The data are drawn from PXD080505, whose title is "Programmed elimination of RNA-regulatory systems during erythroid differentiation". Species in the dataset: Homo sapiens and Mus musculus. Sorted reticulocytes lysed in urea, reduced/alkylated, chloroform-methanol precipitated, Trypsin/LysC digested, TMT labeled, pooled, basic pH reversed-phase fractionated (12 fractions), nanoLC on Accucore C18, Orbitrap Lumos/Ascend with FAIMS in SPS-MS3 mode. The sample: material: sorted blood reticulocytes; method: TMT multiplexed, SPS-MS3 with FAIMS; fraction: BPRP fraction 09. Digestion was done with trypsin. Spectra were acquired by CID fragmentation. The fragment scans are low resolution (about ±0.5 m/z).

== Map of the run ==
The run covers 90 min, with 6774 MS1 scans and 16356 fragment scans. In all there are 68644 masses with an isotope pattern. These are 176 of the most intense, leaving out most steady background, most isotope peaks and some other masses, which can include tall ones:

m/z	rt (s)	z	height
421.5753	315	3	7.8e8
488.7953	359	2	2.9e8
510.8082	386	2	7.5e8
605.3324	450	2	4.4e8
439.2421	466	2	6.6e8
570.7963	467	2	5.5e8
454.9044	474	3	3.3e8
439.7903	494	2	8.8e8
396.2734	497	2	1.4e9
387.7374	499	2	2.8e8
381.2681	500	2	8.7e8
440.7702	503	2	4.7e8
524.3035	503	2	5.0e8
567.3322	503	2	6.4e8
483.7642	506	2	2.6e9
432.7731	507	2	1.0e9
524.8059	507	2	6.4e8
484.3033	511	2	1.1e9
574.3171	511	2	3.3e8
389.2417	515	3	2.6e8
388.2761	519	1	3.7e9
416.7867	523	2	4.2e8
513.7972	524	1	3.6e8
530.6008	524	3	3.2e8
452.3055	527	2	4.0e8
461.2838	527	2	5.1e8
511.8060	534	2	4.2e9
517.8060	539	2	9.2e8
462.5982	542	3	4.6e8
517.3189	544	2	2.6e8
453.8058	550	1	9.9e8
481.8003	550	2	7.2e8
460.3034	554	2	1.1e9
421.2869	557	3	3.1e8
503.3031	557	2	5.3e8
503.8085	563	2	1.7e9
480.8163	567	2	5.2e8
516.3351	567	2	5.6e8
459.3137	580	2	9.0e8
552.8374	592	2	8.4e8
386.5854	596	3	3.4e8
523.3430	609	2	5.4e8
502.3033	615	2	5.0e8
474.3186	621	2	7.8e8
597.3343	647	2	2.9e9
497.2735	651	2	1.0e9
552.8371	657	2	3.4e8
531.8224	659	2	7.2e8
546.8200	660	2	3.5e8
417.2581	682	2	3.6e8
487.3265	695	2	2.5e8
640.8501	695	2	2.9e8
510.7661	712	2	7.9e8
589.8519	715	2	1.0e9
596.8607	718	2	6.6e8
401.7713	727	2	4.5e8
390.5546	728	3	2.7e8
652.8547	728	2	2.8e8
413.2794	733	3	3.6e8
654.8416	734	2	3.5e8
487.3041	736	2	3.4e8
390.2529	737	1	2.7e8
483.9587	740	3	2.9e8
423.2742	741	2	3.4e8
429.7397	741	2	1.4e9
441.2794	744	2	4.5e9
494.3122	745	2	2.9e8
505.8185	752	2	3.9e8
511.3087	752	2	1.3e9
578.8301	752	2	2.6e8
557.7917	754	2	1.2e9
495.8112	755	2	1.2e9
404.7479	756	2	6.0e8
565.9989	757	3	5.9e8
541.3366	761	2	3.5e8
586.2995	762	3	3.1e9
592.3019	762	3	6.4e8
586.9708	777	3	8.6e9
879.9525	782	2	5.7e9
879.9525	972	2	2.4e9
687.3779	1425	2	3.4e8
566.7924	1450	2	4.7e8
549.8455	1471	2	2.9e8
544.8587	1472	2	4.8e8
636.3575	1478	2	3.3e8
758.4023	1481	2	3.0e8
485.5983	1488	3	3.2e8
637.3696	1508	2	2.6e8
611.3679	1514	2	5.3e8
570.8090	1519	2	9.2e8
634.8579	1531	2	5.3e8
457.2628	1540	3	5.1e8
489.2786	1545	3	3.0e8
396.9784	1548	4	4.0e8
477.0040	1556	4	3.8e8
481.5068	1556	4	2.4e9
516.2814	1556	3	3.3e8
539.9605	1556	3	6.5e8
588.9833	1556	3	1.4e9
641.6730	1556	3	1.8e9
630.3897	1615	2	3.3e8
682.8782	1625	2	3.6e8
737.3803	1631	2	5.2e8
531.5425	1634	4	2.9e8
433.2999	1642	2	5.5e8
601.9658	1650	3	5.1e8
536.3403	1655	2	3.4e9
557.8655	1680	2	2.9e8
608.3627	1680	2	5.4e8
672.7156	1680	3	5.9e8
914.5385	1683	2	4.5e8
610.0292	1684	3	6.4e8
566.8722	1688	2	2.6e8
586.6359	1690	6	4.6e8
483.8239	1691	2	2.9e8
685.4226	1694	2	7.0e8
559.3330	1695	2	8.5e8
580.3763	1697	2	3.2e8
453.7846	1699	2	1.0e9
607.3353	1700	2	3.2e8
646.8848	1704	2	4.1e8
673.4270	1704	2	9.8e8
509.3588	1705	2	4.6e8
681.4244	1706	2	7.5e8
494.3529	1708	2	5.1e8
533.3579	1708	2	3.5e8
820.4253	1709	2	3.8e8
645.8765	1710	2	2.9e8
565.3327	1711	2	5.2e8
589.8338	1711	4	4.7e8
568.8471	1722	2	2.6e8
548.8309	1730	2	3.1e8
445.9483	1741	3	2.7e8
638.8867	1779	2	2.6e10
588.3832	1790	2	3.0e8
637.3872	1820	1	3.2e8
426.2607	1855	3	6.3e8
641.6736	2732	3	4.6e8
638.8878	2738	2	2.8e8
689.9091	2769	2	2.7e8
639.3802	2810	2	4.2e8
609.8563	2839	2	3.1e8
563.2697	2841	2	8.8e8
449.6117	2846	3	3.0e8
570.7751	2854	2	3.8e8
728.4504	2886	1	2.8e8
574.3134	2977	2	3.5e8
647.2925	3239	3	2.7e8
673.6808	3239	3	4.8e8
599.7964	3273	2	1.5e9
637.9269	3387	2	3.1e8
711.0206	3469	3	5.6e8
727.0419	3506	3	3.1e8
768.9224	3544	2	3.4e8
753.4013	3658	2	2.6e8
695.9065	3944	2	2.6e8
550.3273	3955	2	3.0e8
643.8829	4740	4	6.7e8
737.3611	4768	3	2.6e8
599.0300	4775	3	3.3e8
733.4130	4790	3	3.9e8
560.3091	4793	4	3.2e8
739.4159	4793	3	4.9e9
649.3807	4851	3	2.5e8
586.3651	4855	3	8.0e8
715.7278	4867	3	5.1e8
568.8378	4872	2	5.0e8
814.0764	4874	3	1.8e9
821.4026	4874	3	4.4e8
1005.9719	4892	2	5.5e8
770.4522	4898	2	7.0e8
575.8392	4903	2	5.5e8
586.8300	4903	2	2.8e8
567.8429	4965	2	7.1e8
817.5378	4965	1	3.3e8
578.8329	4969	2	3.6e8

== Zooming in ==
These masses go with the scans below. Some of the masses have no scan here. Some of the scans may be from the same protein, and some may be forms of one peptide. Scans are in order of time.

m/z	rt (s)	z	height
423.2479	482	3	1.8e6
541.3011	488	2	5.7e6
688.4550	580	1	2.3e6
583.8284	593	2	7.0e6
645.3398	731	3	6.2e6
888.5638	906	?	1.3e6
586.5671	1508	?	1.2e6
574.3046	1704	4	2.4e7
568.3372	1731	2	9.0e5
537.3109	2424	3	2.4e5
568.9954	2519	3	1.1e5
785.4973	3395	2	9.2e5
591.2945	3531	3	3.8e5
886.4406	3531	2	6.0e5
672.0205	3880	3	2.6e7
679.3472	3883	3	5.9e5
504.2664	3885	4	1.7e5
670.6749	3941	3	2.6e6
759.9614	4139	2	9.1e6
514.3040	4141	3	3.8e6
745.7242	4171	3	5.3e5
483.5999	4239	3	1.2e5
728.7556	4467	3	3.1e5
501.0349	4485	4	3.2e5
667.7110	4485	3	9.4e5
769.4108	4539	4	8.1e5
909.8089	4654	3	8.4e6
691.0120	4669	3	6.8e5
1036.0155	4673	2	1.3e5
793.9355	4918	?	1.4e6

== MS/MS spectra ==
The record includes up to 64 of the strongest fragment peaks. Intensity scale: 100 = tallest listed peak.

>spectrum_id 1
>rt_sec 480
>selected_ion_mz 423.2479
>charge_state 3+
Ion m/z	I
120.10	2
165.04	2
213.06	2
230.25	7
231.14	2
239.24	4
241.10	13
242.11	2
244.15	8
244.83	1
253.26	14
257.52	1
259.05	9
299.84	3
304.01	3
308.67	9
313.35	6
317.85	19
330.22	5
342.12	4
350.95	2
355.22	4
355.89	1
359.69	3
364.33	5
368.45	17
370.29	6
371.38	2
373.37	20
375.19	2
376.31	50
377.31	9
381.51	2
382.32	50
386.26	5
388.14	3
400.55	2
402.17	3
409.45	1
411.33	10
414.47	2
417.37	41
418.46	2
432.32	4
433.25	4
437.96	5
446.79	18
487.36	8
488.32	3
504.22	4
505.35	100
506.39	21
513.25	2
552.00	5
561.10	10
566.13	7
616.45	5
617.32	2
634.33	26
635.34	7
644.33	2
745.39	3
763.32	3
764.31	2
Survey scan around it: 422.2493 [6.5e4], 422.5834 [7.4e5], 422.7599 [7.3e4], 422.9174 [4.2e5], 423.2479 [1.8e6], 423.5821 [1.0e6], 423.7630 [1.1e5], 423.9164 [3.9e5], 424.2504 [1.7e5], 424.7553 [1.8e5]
Ion assignments: 376.31 y1 | 505.35 y2 | 253.26 y2^2+ | 382.32 b5^2+ | 446.79 b6^2+ | 370.29 b2-H2O | 308.67 b4-H2O^2+ | 745.39 b5-H2O | 373.37 b5-H2O^2+ | 317.85 b4^2+ or y3^2+ | 634.33 y3 or b4 | 417.37 p-H2O^3+ | 371.38 b2-H2O isotope | 377.31 y1 isotope | 506.39 y2 isotope
Call: [TMT6plex]-TGVFEEK[TMT6plex], probable

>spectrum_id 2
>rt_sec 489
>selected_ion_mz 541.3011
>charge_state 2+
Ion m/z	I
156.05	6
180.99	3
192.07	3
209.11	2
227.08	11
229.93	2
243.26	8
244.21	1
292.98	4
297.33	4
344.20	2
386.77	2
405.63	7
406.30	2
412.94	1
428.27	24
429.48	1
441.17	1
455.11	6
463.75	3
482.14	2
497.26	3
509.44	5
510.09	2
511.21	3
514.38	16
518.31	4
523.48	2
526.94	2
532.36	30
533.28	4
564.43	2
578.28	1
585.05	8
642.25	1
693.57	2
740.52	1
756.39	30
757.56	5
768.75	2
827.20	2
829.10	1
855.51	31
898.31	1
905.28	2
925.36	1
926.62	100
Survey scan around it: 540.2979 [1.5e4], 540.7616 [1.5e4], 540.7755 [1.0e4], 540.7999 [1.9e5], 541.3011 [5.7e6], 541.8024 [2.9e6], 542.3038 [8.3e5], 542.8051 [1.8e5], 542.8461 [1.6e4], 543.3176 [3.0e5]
Ion assignments: 156.05 y1 | 227.08 y2 | 497.26 y5 | 514.38 b4 | 756.39 b7 | 855.51 b8 | 926.62 b9 | 532.36 p-H2O^2+ | 757.56 b7 isotope
Call: [TMT6plex]-GGAVAGNVAH, confident

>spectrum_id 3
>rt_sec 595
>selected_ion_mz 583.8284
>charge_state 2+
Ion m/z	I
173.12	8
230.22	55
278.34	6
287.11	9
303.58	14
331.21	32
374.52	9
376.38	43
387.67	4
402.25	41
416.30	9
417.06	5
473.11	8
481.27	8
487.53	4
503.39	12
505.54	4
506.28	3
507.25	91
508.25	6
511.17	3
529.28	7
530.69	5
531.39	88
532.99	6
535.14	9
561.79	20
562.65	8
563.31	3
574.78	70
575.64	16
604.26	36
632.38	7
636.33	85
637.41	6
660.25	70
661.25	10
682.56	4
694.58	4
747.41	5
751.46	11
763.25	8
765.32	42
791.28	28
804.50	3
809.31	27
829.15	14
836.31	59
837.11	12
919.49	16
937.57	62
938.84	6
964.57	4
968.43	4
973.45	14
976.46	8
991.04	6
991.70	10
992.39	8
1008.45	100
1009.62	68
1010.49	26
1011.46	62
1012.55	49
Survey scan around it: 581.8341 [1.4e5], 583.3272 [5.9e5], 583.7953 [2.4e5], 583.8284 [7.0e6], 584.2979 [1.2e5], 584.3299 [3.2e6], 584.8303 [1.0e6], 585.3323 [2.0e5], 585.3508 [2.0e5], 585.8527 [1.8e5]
Ion assignments: 331.21 y2 | 531.39 y4 | 660.25 y5 | 287.11 b1 | 507.25 b3 | 636.33 b4 | 836.31 b6 | 992.39 b7 | 964.57 a7 | 574.78 p-H2O^2+ | 508.25 b3 isotope | 637.41 b4 isotope | 661.25 y5 isotope
Call: [TMT6plex]-GYGEVTRR, probable

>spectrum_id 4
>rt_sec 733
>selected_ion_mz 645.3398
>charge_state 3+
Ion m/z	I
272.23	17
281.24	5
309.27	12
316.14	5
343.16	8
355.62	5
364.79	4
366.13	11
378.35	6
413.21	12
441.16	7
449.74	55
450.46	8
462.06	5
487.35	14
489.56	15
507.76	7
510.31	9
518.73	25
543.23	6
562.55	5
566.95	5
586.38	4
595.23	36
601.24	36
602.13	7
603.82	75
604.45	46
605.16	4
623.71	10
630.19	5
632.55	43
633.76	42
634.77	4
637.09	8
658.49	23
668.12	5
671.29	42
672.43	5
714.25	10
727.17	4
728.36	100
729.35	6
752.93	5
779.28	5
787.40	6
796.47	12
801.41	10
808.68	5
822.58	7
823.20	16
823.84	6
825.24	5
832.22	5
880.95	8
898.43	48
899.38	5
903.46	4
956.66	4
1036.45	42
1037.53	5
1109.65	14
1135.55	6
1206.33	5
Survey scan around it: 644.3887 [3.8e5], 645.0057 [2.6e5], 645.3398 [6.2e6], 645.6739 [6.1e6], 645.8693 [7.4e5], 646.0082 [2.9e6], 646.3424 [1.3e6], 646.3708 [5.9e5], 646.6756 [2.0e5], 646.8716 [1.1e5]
Ion assignments: 272.23 y2 | 343.16 y3 | 487.35 y5 | 601.24 y6 | 714.25 y7 | 801.41 y8 | 898.43 y9 | 449.74 y9^2+ | 1109.65 y11 | 603.82 y12^2+ | 632.55 y13^2+ | 543.23 b4 | 671.29 b6 | 728.36 b7 | 1036.45 b10 | 518.73 b10^2+ | 752.93 b15^2+ | 796.47 b16^2+ | 658.49 b13-H2O^2+ | 787.40 b16-H2O^2+ | 823.20 b17-H2O^2+ | 413.21 y4-NH3 or b8^2+ | 623.71 y13-H2O^2+ or y13-NH3^2+ | 602.13 y6 isotope | 672.43 b6 isotope | 729.35 b7 isotope | 899.38 y9 isotope | 1037.53 b10 isotope
Call: [TMT6plex]-QAGGGAGPPNPSLNGSAPR, confident

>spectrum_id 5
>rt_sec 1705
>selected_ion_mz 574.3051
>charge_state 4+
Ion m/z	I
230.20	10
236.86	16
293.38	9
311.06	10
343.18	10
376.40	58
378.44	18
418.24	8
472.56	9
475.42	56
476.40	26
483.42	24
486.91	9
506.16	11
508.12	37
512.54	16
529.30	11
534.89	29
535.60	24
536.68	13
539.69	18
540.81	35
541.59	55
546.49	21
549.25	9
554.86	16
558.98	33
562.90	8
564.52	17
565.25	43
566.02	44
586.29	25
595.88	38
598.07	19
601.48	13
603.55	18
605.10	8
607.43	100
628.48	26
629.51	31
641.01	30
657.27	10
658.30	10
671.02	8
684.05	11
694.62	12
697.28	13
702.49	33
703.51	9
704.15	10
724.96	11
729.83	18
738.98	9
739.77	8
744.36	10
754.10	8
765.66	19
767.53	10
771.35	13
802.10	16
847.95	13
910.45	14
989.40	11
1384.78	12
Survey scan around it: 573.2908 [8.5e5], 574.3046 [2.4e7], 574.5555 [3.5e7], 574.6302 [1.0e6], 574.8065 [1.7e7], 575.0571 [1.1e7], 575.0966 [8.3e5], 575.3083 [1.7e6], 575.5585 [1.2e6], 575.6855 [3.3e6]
Ion assignments: nothing assigned
Call: not identified

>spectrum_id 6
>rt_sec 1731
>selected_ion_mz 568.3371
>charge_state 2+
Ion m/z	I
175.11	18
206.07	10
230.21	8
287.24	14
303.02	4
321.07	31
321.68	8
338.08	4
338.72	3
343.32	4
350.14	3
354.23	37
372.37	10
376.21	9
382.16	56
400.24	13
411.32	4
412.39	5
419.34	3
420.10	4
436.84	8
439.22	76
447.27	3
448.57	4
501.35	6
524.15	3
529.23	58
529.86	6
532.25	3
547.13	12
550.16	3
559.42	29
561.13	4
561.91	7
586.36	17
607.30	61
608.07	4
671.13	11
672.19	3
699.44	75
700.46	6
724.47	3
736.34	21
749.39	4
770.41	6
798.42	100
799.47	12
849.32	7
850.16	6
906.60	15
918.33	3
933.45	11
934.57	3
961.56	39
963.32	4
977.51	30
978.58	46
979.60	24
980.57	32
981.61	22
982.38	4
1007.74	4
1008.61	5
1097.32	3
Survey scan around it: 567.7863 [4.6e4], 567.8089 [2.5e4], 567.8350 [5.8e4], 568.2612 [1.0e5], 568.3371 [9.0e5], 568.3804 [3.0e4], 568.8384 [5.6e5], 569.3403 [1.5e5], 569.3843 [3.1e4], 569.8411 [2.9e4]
Ion assignments: 175.11 y1 | 338.08 y2 | 607.30 y5 | 736.34 y6 | 287.24 b1 | 400.24 b2 | 529.23 b3 | 586.36 b4 | 699.44 b5 | 798.42 b6 | 961.56 b7 | 382.16 b2-H2O | 372.37 a2 | 501.35 a3 | 559.42 p-H2O^2+ | 700.46 b5 isotope | 799.47 b6 isotope
Call: [TMT6plex]-GLEGLVYR, confident

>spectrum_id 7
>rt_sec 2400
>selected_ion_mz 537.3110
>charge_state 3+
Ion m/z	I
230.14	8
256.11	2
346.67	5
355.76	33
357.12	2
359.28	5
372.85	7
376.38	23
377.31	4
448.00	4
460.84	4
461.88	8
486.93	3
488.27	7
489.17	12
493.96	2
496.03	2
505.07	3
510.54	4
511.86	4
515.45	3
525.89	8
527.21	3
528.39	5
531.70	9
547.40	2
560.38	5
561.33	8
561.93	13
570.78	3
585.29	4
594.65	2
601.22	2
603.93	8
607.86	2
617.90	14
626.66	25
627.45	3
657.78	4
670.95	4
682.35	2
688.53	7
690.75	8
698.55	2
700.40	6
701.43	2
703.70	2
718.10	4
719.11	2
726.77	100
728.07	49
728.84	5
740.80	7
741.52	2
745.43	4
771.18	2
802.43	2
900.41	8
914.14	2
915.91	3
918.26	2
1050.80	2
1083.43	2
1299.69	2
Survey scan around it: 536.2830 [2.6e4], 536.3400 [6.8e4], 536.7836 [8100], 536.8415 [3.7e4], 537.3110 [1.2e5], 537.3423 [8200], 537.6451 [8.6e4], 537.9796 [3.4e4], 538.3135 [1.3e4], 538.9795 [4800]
Ion assignments: 376.38 y1 | 489.17 y2 | 560.38 y3 | 688.53 y4 | 561.93 y8^2+ | 626.66 y9^2+ | 488.27 b2 | 601.22 b3 | 700.40 b4 | 461.88 b6^2+ | 525.89 b7^2+ | 561.33 b8^2+ | 531.70 p-H2O^3+ | 701.43 b4 isotope
Call: [TMT6plex]-EELVAEQALK[TMT6plex] with a sodium ion in place of a proton (+21.982 Da) (unlocalised), possible; [TMT6plex]-EELVAEQAIK[TMT6plex] plus a sodium ion in place of a proton (+21.982 Da), site not determined, possible
The I/L forms fit the peaks equally well.

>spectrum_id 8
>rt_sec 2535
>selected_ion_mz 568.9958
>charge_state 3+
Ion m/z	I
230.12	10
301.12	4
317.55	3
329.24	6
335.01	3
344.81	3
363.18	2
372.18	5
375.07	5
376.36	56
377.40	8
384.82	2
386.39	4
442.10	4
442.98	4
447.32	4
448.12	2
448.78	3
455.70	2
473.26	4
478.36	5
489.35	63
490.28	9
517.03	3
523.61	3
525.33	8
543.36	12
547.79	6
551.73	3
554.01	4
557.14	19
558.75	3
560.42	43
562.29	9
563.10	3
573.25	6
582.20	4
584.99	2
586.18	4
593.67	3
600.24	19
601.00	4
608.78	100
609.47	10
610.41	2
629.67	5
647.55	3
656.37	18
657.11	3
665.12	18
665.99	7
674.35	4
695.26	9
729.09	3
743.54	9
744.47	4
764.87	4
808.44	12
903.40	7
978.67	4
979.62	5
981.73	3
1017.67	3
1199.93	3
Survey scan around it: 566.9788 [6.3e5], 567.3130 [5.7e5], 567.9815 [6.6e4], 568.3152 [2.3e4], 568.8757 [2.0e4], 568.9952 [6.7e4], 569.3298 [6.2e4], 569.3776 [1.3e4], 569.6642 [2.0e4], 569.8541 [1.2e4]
Ion assignments: 376.36 y1 | 489.35 y2 | 560.42 y3 | 543.36 b3 | 656.37 b4 | 743.54 b5 | 903.40 b6 | 1017.67 b7 | 608.78 b9^2+ | 525.33 y7^2+ or b3-H2O | 600.24 b9-H2O^2+ or b9-NH3^2+ | 665.12 y10-H2O^2+ or b10^2+ | 377.40 y1 isotope | 490.28 y2 isotope | 744.47 b5 isotope
Call: [TMT6plex]-EAILSC[Carbamidomethyl]NQALK[TMT6plex], confident

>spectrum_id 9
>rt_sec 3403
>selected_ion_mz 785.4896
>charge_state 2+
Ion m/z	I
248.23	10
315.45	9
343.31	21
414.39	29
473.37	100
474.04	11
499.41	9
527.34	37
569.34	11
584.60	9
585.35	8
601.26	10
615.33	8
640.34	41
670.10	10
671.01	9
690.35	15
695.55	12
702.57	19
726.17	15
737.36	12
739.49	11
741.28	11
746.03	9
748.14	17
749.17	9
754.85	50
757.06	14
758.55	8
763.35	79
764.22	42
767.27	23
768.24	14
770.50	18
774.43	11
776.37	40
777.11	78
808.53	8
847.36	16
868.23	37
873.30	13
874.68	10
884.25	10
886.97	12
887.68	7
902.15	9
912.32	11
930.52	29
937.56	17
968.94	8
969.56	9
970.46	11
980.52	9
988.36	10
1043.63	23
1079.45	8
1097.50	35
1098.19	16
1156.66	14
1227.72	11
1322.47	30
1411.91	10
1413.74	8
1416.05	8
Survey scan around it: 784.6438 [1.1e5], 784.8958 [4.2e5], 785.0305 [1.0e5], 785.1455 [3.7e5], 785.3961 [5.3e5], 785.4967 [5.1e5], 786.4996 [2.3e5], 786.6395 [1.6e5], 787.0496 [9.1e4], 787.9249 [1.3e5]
Ion assignments: 473.37 y2 | 601.26 y3 | 702.57 y4 | 930.52 y6 | 1043.63 y7 | 1156.66 y8 | 1227.72 y9 | 343.31 b1 | 414.39 b2 | 527.34 b3 | 640.34 b4 | 969.56 b7 | 1097.50 b8 | 737.36 b5-NH3 | 1079.45 b8-H2O | 315.45 a1 | 499.41 a3 | 776.37 p-H2O^2+
Call: [TMT6plex]-LALLNNTQPK[TMT6plex], confident

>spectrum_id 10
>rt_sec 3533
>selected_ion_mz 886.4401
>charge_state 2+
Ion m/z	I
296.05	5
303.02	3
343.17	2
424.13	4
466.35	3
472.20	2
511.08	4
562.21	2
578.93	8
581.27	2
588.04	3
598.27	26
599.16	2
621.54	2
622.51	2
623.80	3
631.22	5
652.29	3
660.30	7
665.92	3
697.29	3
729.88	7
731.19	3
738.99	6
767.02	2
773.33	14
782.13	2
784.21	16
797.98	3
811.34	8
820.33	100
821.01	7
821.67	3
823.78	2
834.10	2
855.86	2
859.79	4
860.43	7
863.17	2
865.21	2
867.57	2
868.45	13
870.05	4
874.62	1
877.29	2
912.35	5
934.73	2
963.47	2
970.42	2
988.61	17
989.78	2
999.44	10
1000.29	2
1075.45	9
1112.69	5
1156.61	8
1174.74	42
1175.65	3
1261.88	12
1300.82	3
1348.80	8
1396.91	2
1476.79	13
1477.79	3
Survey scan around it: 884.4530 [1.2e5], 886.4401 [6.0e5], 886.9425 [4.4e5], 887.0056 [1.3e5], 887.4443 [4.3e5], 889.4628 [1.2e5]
Ion assignments: 296.05 y2 | 424.13 y3 | 511.08 y4 | 598.27 y5 | 697.29 y6 | 784.21 y7 | 912.35 y8 | 999.44 y9 | 1112.69 y10 | 343.17 b1 | 660.30 b4 | 773.33 b5 | 860.43 b6 | 988.61 b7 | 1075.45 b8 | 1174.74 b9 | 1261.88 b10 | 1348.80 b11 | 1476.79 b12 | 1156.61 b9-H2O | 599.16 y5 isotope | 989.78 b7 isotope | 1000.29 y9 isotope | 1175.65 b9 isotope | 1477.79 b12 isotope
Call: [TMT6plex]-LEGMLSQSVSSQYN, confident

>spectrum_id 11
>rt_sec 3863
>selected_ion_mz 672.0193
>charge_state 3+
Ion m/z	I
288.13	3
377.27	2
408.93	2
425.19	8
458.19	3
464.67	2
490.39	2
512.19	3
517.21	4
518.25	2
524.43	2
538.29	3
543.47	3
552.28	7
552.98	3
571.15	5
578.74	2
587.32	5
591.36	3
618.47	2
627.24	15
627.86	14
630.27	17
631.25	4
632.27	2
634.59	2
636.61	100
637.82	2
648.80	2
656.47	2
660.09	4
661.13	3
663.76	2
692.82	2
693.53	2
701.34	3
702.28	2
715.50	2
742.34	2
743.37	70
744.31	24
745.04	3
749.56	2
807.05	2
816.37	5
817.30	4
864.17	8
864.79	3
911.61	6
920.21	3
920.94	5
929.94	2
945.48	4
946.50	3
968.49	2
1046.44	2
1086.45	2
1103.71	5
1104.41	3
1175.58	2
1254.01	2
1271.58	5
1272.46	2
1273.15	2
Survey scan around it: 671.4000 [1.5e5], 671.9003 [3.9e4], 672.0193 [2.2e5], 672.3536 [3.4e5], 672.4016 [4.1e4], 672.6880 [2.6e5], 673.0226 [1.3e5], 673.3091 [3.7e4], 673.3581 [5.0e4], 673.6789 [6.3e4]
Ion assignments: 288.13 y2 | 425.19 y3 | 538.29 y4 | 701.34 y5 | 816.37 y6 | 945.48 y7 | 1046.44 y8 | 552.28 y9^2+ | 1271.58 y11 | 636.61 y11^2+ | 517.21 b3 | 630.27 b4 | 743.37 b5 | 968.49 b8 | 627.24 y11-H2O^2+ | 518.25 b3 isotope | 631.25 b4 isotope | 702.28 y5 isotope | 744.31 b5 isotope | 946.50 y7 isotope | 1272.46 y11 isotope
Call: [TMT6plex]-GDDLLPAGTEDYIHIR, confident

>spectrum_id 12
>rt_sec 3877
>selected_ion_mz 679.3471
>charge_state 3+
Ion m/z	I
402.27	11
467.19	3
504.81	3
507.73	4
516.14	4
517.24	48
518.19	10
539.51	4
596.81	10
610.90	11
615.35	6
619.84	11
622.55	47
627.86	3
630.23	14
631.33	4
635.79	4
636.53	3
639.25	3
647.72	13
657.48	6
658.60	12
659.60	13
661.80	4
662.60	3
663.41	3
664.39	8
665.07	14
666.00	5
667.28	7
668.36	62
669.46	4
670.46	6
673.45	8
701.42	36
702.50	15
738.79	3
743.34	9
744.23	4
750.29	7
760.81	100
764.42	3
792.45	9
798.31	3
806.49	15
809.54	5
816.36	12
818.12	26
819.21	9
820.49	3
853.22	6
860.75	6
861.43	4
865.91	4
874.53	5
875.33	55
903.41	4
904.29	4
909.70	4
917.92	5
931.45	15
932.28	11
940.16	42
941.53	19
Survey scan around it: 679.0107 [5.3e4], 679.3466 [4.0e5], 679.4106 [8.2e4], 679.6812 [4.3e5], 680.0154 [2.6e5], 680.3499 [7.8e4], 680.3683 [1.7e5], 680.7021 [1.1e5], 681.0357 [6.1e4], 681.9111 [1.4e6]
Relative to scan 11, the neutral mass is about 21.98 Da heavier. Shared peaks include that scan's b3, b4, b5, y5 and y6. Moved by the same mass, divided by the ion's charge: that scan's y11^2+ to 647.72.
Ion assignments: 701.42 y5 | 816.36 y6 | 647.72 y11^2+ | 760.81 y13^2+ | 818.12 y14^2+ | 402.27 b2 | 517.24 b3 | 630.23 b4 | 743.34 b5 | 610.90 b10^2+ | 668.36 b11^2+ | 806.49 b13^2+ | 931.45 b15^2+ | 875.33 y15^2+ or b14^2+ | 673.45 p-H2O^3+ | 518.19 b3 isotope | 631.33 b4 isotope | 702.50 y5 isotope | 744.23 b5 isotope
Call: [TMT6plex]-GDDLLPAGTEDYIHIR + a sodium ion in place of a proton (+21.982 Da) (site open), probable

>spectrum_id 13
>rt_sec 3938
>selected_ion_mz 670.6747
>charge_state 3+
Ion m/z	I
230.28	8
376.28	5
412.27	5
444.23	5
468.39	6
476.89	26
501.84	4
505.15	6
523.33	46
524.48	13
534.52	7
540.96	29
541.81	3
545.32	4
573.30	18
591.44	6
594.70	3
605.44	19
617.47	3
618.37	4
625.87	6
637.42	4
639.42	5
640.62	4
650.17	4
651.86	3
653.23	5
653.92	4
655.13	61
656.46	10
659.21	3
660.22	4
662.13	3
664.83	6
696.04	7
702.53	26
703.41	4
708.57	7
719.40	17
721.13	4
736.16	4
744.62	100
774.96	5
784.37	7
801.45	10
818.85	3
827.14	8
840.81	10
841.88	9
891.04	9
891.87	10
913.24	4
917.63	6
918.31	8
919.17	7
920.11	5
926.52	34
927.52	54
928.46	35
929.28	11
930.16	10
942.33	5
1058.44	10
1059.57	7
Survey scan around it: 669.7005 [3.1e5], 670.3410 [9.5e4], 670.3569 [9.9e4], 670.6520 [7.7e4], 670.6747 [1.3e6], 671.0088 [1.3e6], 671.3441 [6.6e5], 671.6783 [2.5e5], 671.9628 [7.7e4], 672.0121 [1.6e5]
Ion assignments: 376.28 y1 | 523.33 y2 | 660.22 y3 | 476.89 y5^2+ | 655.13 y8^2+ | 719.40 y9^2+ | 840.81 y11^2+ | 444.23 b2 | 573.30 b3 | 702.53 b4 | 1058.44 b7 | 744.62 b10^2+ | 545.32 a3 | 524.48 y2 isotope | 703.41 b4 isotope | 1059.57 b7 isotope
Call: [TMT6plex]-TLEELQDEYDFK[TMT6plex] and a sodium ion in place of a proton (+21.982 Da), position not fixed by the fragments, probable

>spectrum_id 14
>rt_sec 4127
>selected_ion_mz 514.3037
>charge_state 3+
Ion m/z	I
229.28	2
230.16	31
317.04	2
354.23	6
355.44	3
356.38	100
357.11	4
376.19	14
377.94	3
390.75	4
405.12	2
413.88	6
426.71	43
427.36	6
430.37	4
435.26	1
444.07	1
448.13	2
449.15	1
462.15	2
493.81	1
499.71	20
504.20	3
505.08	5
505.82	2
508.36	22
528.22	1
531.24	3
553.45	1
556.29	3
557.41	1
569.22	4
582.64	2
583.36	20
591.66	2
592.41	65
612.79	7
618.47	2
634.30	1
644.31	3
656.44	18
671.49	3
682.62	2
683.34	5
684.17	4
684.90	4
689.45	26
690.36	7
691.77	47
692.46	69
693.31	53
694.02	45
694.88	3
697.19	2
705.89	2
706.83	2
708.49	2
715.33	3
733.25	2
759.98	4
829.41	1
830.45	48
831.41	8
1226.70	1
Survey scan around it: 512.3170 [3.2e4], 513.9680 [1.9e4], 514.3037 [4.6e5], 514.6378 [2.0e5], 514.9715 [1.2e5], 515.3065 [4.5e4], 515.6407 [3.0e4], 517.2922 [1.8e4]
Ion assignments: 376.19 y1 | 505.08 y2 | 618.47 y3 | 689.45 y4 | 413.88 y5^2+ | 505.82 y7^2+ | 556.29 y8^2+ | 612.79 y9^2+ | 430.37 b2 | 531.24 b3 | 644.31 b4 | 715.33 b5 | 426.71 b6^2+ | 462.15 b7^2+ | 583.36 b9^2+ | 671.49 y4-H2O | 508.36 p-H2O^3+ | 690.36 y4 isotope
Call: [TMT6plex]-SLTLADALEK[TMT6plex] with a sodium ion in place of a proton (+21.982 Da); the site is not settled, possible

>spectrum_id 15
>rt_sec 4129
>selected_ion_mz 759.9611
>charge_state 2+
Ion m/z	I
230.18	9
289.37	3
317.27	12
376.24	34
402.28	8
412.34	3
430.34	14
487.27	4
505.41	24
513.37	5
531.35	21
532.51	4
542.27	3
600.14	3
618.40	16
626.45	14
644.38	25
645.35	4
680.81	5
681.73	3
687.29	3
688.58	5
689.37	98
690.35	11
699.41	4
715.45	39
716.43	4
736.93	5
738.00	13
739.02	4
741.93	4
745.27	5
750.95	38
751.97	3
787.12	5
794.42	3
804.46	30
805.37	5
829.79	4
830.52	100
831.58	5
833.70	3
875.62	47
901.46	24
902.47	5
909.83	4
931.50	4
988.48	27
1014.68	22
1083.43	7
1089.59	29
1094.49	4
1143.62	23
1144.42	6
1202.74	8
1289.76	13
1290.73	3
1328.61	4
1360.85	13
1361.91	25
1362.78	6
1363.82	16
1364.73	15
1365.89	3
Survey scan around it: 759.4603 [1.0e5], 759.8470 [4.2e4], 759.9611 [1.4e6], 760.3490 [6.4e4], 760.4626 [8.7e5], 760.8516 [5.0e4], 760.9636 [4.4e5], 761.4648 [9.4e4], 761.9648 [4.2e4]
Ion assignments: 376.24 y1 | 505.41 y2 | 618.40 y3 | 689.37 y4 | 804.46 y5 | 875.62 y6 | 988.48 y7 | 1089.59 y8 | 1202.74 y9 | 317.27 b1 | 430.34 b2 | 531.35 b3 | 644.38 b4 | 715.45 b5 | 830.52 b6 | 901.46 b7 | 1014.68 b8 | 1143.62 b9 | 487.27 y2-H2O | 412.34 b2-H2O | 513.37 b3-H2O | 626.45 b4-H2O | 402.28 a2 | 750.95 p-H2O^2+ | 532.51 b3 isotope | 645.35 b4 isotope | 690.35 y4 isotope | 716.43 b5 isotope | 805.37 y5 isotope | 831.58 b6 isotope | 902.47 b7 isotope | 1144.42 b9 isotope
Call: [TMT6plex]-SLTLADALEK[TMT6plex], confident

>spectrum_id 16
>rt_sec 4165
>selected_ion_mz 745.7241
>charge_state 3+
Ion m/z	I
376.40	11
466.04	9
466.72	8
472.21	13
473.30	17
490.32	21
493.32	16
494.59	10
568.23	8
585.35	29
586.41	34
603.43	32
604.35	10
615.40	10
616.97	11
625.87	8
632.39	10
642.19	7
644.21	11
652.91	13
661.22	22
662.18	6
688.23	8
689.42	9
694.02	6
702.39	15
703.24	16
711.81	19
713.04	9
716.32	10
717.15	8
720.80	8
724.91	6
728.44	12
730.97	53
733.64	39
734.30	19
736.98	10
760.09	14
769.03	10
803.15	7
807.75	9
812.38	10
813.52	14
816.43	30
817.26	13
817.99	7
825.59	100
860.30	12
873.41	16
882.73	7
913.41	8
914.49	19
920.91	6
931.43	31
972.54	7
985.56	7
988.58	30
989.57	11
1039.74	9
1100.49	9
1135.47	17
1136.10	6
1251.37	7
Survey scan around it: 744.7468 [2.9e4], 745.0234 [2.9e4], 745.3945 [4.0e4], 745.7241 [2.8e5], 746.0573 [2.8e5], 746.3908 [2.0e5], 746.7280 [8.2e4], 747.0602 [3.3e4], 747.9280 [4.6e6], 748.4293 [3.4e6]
Ion assignments: 376.40 y1 | 490.32 y2 | 603.43 y3 | 813.52 y5 | 914.49 y6 | 985.56 y7 | 493.32 y7^2+ | 1100.49 y8 | 652.91 y10^2+ | 688.23 y11^2+ | 803.15 y13^2+ | 860.30 b5 | 931.43 b6 | 988.58 b7 | 1135.47 b8 | 568.23 b8^2+ | 625.87 b9^2+ | 661.22 b10^2+ | 711.81 b11^2+ | 873.41 b14^2+ | 473.30 y2-NH3 | 585.35 y3-H2O | 586.41 y3-NH3 | 728.44 b4-H2O | 913.41 b6-H2O | 616.97 b9-H2O^2+ | 604.35 y3 isotope | 989.57 b7 isotope
Call: [TMT6plex]-QLC[Carbamidomethyl]DNAGFDATN[Ammonia-loss]ILNK[TMT6plex], likely

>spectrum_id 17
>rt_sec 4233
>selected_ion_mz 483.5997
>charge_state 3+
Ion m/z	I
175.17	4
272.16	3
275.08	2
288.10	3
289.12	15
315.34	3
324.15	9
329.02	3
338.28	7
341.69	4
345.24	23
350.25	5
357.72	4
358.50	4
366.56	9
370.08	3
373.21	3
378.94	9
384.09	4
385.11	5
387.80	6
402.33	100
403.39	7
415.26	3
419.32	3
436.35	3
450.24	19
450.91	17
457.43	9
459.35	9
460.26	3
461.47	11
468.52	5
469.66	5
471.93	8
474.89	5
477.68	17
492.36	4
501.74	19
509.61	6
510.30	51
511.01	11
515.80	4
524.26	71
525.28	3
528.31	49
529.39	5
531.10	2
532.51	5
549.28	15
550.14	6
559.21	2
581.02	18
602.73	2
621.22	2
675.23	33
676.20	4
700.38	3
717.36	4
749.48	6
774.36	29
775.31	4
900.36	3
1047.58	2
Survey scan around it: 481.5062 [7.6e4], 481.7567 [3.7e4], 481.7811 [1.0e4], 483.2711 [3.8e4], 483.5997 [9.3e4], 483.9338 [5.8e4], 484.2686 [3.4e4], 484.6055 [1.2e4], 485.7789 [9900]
Ion assignments: 175.17 y1 | 289.12 y2 | 402.33 y3 | 549.28 y4 | 717.36 y6 | 774.36 y7 | 387.80 y7^2+ | 461.47 y8^2+ | 528.31 b3 | 675.23 b4 | 366.56 b5^2+ | 415.26 b6^2+ | 900.36 b7 | 450.91 b7^2+ | 1047.58 b8 | 524.26 b8^2+ | 581.02 b9^2+ | 272.16 y2-NH3 | 510.30 b3-H2O | 357.72 b5-H2O^2+ | 477.68 p-H2O^3+ | 403.39 y3 isotope | 529.39 b3 isotope | 550.14 y4 isotope | 676.20 b4 isotope | 775.31 y7 isotope
Call: [TMT6plex]-LNAFGN[Ammonia-loss]AFLNR, likely

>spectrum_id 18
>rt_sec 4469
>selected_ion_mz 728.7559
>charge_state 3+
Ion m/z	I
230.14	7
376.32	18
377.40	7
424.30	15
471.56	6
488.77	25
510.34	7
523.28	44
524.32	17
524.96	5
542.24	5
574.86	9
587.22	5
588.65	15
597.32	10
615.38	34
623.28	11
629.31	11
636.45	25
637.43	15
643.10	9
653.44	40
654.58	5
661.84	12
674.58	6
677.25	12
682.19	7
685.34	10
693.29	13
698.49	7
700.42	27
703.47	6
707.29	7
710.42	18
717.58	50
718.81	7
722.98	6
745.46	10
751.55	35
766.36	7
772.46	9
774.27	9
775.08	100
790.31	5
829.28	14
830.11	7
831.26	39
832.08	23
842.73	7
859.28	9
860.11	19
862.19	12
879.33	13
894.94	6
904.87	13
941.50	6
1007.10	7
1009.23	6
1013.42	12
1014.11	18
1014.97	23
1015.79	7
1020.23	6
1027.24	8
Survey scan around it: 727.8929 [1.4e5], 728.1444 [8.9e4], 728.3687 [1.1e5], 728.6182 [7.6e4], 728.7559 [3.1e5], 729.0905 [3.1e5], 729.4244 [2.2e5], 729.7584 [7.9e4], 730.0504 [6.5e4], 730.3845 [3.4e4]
Ion assignments: 376.32 y1 | 523.28 y2 | 636.45 y3 | 751.55 y4 | 879.33 y5 | 587.22 b1 | 700.42 b2 | 424.30 b3^2+ | 488.77 b4^2+ | 653.44 b7^2+ | 717.58 b8^2+ | 775.08 b9^2+ | 831.26 b10^2+ | 904.87 b11^2+ | 722.98 p-H2O^3+
Call: [TMT6plex]-K[TMT6plex]LFEAEEQDLFK[TMT6plex], confident

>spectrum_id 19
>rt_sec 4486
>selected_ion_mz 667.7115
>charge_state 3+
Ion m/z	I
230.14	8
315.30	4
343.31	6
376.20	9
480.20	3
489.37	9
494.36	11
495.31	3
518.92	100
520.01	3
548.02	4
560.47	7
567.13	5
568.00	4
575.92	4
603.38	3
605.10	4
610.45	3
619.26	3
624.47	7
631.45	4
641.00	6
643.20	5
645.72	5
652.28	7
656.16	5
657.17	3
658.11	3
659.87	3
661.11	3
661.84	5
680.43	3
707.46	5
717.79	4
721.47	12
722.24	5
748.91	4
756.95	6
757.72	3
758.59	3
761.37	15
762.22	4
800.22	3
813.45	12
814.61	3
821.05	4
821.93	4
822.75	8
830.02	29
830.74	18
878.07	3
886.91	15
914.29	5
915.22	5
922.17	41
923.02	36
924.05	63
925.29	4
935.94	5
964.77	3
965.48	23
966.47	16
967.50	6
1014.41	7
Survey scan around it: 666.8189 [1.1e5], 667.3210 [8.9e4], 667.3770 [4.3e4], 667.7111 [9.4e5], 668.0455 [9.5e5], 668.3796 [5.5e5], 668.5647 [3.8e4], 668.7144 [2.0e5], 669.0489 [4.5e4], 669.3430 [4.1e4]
Ion assignments: 376.20 y1 | 489.37 y2 | 560.47 y3 | 761.37 y11^2+ | 830.02 y12^2+ | 343.31 b1 | 480.20 b2 | 680.43 b4 | 494.36 b7^2+ | 721.47 b10^2+ | 756.95 b11^2+ | 813.45 b12^2+ | 315.30 a1
Call: [TMT6plex]-LHSLLGDYYQAIK[TMT6plex] and a sodium ion in place of a proton (+21.982 Da), position not fixed by the fragments, probable

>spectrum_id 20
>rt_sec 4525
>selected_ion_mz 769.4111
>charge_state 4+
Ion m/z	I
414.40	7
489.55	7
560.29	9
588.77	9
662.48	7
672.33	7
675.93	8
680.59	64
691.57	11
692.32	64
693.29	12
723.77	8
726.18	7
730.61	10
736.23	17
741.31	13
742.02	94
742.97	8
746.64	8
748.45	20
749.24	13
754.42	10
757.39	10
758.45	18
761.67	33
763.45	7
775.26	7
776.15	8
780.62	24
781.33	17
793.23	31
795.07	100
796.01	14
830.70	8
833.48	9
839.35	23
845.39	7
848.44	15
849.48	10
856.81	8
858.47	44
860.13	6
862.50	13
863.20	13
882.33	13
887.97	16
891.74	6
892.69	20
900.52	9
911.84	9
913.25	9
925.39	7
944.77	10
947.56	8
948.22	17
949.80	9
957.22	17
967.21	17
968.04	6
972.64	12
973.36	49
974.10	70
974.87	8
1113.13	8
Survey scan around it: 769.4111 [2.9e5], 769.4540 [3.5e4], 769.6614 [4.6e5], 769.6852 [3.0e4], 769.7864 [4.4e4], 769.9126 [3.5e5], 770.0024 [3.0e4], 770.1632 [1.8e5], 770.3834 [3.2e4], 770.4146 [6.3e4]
Ion assignments: 489.55 y2 | 560.29 y3 | 680.59 y7^2+ | 892.69 y11^2+ | 675.93 y13^3+ | 761.67 y15^3+ | 795.07 y16^3+ | 887.97 y18^3+ | 414.40 b2 | 692.32 b4 | 793.23 b5 | 746.64 b11^2+ | 858.47 b13^2+ | 947.56 y12-H2O^2+ | 693.29 b4 isotope
Call: [TMT6plex]-AIYDTPC[Carbamidomethyl]IQAESDK[TMT6plex]WQQALK[TMT6plex] + a sodium ion in place of a proton (+21.982 Da) (site open), probable

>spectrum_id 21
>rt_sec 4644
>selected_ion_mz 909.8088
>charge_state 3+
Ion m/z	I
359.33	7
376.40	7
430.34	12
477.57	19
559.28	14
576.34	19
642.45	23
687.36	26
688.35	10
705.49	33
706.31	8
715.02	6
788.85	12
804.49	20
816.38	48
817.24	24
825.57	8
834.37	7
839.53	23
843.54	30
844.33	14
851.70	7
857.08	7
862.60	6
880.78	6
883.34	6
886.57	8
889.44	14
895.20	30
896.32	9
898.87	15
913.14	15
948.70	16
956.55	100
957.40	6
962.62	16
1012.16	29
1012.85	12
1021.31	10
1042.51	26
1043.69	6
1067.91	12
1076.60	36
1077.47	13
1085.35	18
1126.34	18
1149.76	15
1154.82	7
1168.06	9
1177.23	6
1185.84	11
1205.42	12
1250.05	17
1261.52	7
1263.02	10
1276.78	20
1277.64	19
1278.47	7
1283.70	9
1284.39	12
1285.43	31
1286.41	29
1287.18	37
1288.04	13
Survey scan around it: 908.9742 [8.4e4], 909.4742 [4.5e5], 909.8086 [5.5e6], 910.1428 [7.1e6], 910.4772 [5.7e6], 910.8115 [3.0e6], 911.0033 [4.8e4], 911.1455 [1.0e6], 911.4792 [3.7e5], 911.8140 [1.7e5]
Ion assignments: nothing assigned
Call: unknown

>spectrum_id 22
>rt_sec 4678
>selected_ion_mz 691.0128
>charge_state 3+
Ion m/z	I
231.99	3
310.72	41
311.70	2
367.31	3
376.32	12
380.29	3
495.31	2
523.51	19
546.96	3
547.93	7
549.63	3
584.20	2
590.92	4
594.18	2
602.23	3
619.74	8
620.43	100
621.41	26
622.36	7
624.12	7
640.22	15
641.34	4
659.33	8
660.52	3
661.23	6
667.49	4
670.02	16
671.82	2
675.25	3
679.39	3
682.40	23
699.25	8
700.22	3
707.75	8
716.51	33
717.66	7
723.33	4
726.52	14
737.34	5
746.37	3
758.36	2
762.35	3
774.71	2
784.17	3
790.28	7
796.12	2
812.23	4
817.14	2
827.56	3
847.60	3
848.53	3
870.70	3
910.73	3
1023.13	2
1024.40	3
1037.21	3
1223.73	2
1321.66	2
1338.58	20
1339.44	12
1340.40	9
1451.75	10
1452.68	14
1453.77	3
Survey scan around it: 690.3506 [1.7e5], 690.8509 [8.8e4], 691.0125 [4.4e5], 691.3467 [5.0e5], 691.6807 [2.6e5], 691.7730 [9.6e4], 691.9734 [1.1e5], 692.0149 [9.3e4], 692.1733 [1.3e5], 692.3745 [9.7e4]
Ion assignments: 376.32 y1 | 523.51 y2 | 620.43 y3 | 310.72 y3^2+ | 367.31 y4^2+ | 716.51 y11^2+ | 847.60 y13^2+ | 640.22 b5 | 737.34 b6 | 547.93 b10^2+ | 1338.58 b12 | 670.02 b12^2+ | 1451.75 b13 | 726.52 b13^2+ | 659.33 y10-NH3^2+ or y10-H2O^2+ | 621.41 y3 isotope | 641.34 b5 isotope | 1339.44 b12 isotope
Call: TLYDFPGNDAEDLPFK[TMT6plex], confident

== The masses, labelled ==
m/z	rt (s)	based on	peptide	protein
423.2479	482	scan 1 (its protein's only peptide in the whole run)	[TMT6plex]-TGVFEEK[TMT6plex]	Clgn (rests on one peptide)
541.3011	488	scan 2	[TMT6plex]-GGAVAGNVAH	Skic3
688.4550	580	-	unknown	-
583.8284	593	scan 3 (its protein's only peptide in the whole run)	[TMT6plex]-GYGEVTRR	TIMM21 (rests on one peptide)
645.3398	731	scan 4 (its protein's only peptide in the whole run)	[TMT6plex]-QAGGGAGPPNPSLNGSAPR	Shc1 (rests on one peptide)
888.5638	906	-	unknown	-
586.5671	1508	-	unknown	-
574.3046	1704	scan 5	unknown	-
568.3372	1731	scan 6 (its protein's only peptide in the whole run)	[TMT6plex]-GLEGLVYR	Telo2 (rests on one peptide)
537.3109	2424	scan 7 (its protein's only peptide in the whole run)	[TMT6plex]-EELVAEQALK[TMT6plex] with a sodium ion in place of a proton (+21.982 Da); the site is not settled (I or L uncertain)	Bzw2 (or a close relative) (rests on one peptide)
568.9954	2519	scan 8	[TMT6plex]-EAILSC[Carbamidomethyl]NQALK[TMT6plex]	Skic3
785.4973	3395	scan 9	[TMT6plex]-LALLNNTQPK[TMT6plex]	Skic3
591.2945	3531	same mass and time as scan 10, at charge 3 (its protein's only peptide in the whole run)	[TMT6plex]-LEGMLSQSVSSQYN	Clns1a (rests on one peptide)
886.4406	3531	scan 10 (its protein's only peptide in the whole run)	[TMT6plex]-LEGMLSQSVSSQYN	Clns1a (rests on one peptide)
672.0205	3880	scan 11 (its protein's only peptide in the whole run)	[TMT6plex]-GDDLLPAGTEDYIHIR	Eif1b (or a close relative) (rests on one peptide)
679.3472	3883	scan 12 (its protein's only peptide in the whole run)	[TMT6plex]-GDDLLPAGTEDYIHIR and a sodium ion in place of a proton (+21.982 Da), position not fixed by the fragments	Eif1b (or a close relative) (rests on one peptide)
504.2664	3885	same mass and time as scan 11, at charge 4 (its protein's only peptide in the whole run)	[TMT6plex]-GDDLLPAGTEDYIHIR	Eif1b (or a close relative) (rests on one peptide)
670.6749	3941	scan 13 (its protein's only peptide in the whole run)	[TMT6plex]-TLEELQDEYDFK[TMT6plex] with a sodium ion in place of a proton (+21.982 Da); the site is not settled	Stat1 (rests on one peptide)
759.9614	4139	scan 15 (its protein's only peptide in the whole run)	[TMT6plex]-SLTLADALEK[TMT6plex]	Ifrd2 (rests on one peptide)
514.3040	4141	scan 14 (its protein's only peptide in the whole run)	[TMT6plex]-SLTLADALEK[TMT6plex] and a sodium ion in place of a proton (+21.982 Da), position not fixed by the fragments (only a guess)	Ifrd2, if the peptide is right (rests on one peptide)
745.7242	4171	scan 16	[TMT6plex]-QLC[Carbamidomethyl]DNAGFDATN[Ammonia-loss]ILNK[TMT6plex] (uncertain)	Cct7, if the peptide is right
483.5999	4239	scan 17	[TMT6plex]-LNAFGN[Ammonia-loss]AFLNR (uncertain)	Ehd1 (or a close relative), if the peptide is right
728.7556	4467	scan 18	[TMT6plex]-K[TMT6plex]LFEAEEQDLFK[TMT6plex]	Ehd1
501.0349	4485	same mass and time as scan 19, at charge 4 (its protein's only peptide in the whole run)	[TMT6plex]-LHSLLGDYYQAIK[TMT6plex] and a sodium ion in place of a proton (+21.982 Da), position not fixed by the fragments	Eif3l (rests on one peptide)
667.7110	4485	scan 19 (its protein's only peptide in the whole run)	[TMT6plex]-LHSLLGDYYQAIK[TMT6plex] plus a sodium ion in place of a proton (+21.982 Da), site not determined	Eif3l (rests on one peptide)
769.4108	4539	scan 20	[TMT6plex]-AIYDTPC[Carbamidomethyl]IQAESDK[TMT6plex]WQQALK[TMT6plex] with a sodium ion in place of a proton (+21.982 Da); the site is not settled	Psmd12
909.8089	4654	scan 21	unknown	-
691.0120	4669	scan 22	TLYDFPGNDAEDLPFK[TMT6plex]	Crkl
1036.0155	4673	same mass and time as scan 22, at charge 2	TLYDFPGNDAEDLPFK[TMT6plex]	Crkl
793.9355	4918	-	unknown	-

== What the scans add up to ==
- Scans 2, 8 and 9: 3 peptides of Superkiller complex protein 3 (Skic3, F8VPK0). These scans cover residues 324-334, 1212-1221 and 1285-1294 of its 1563 residues.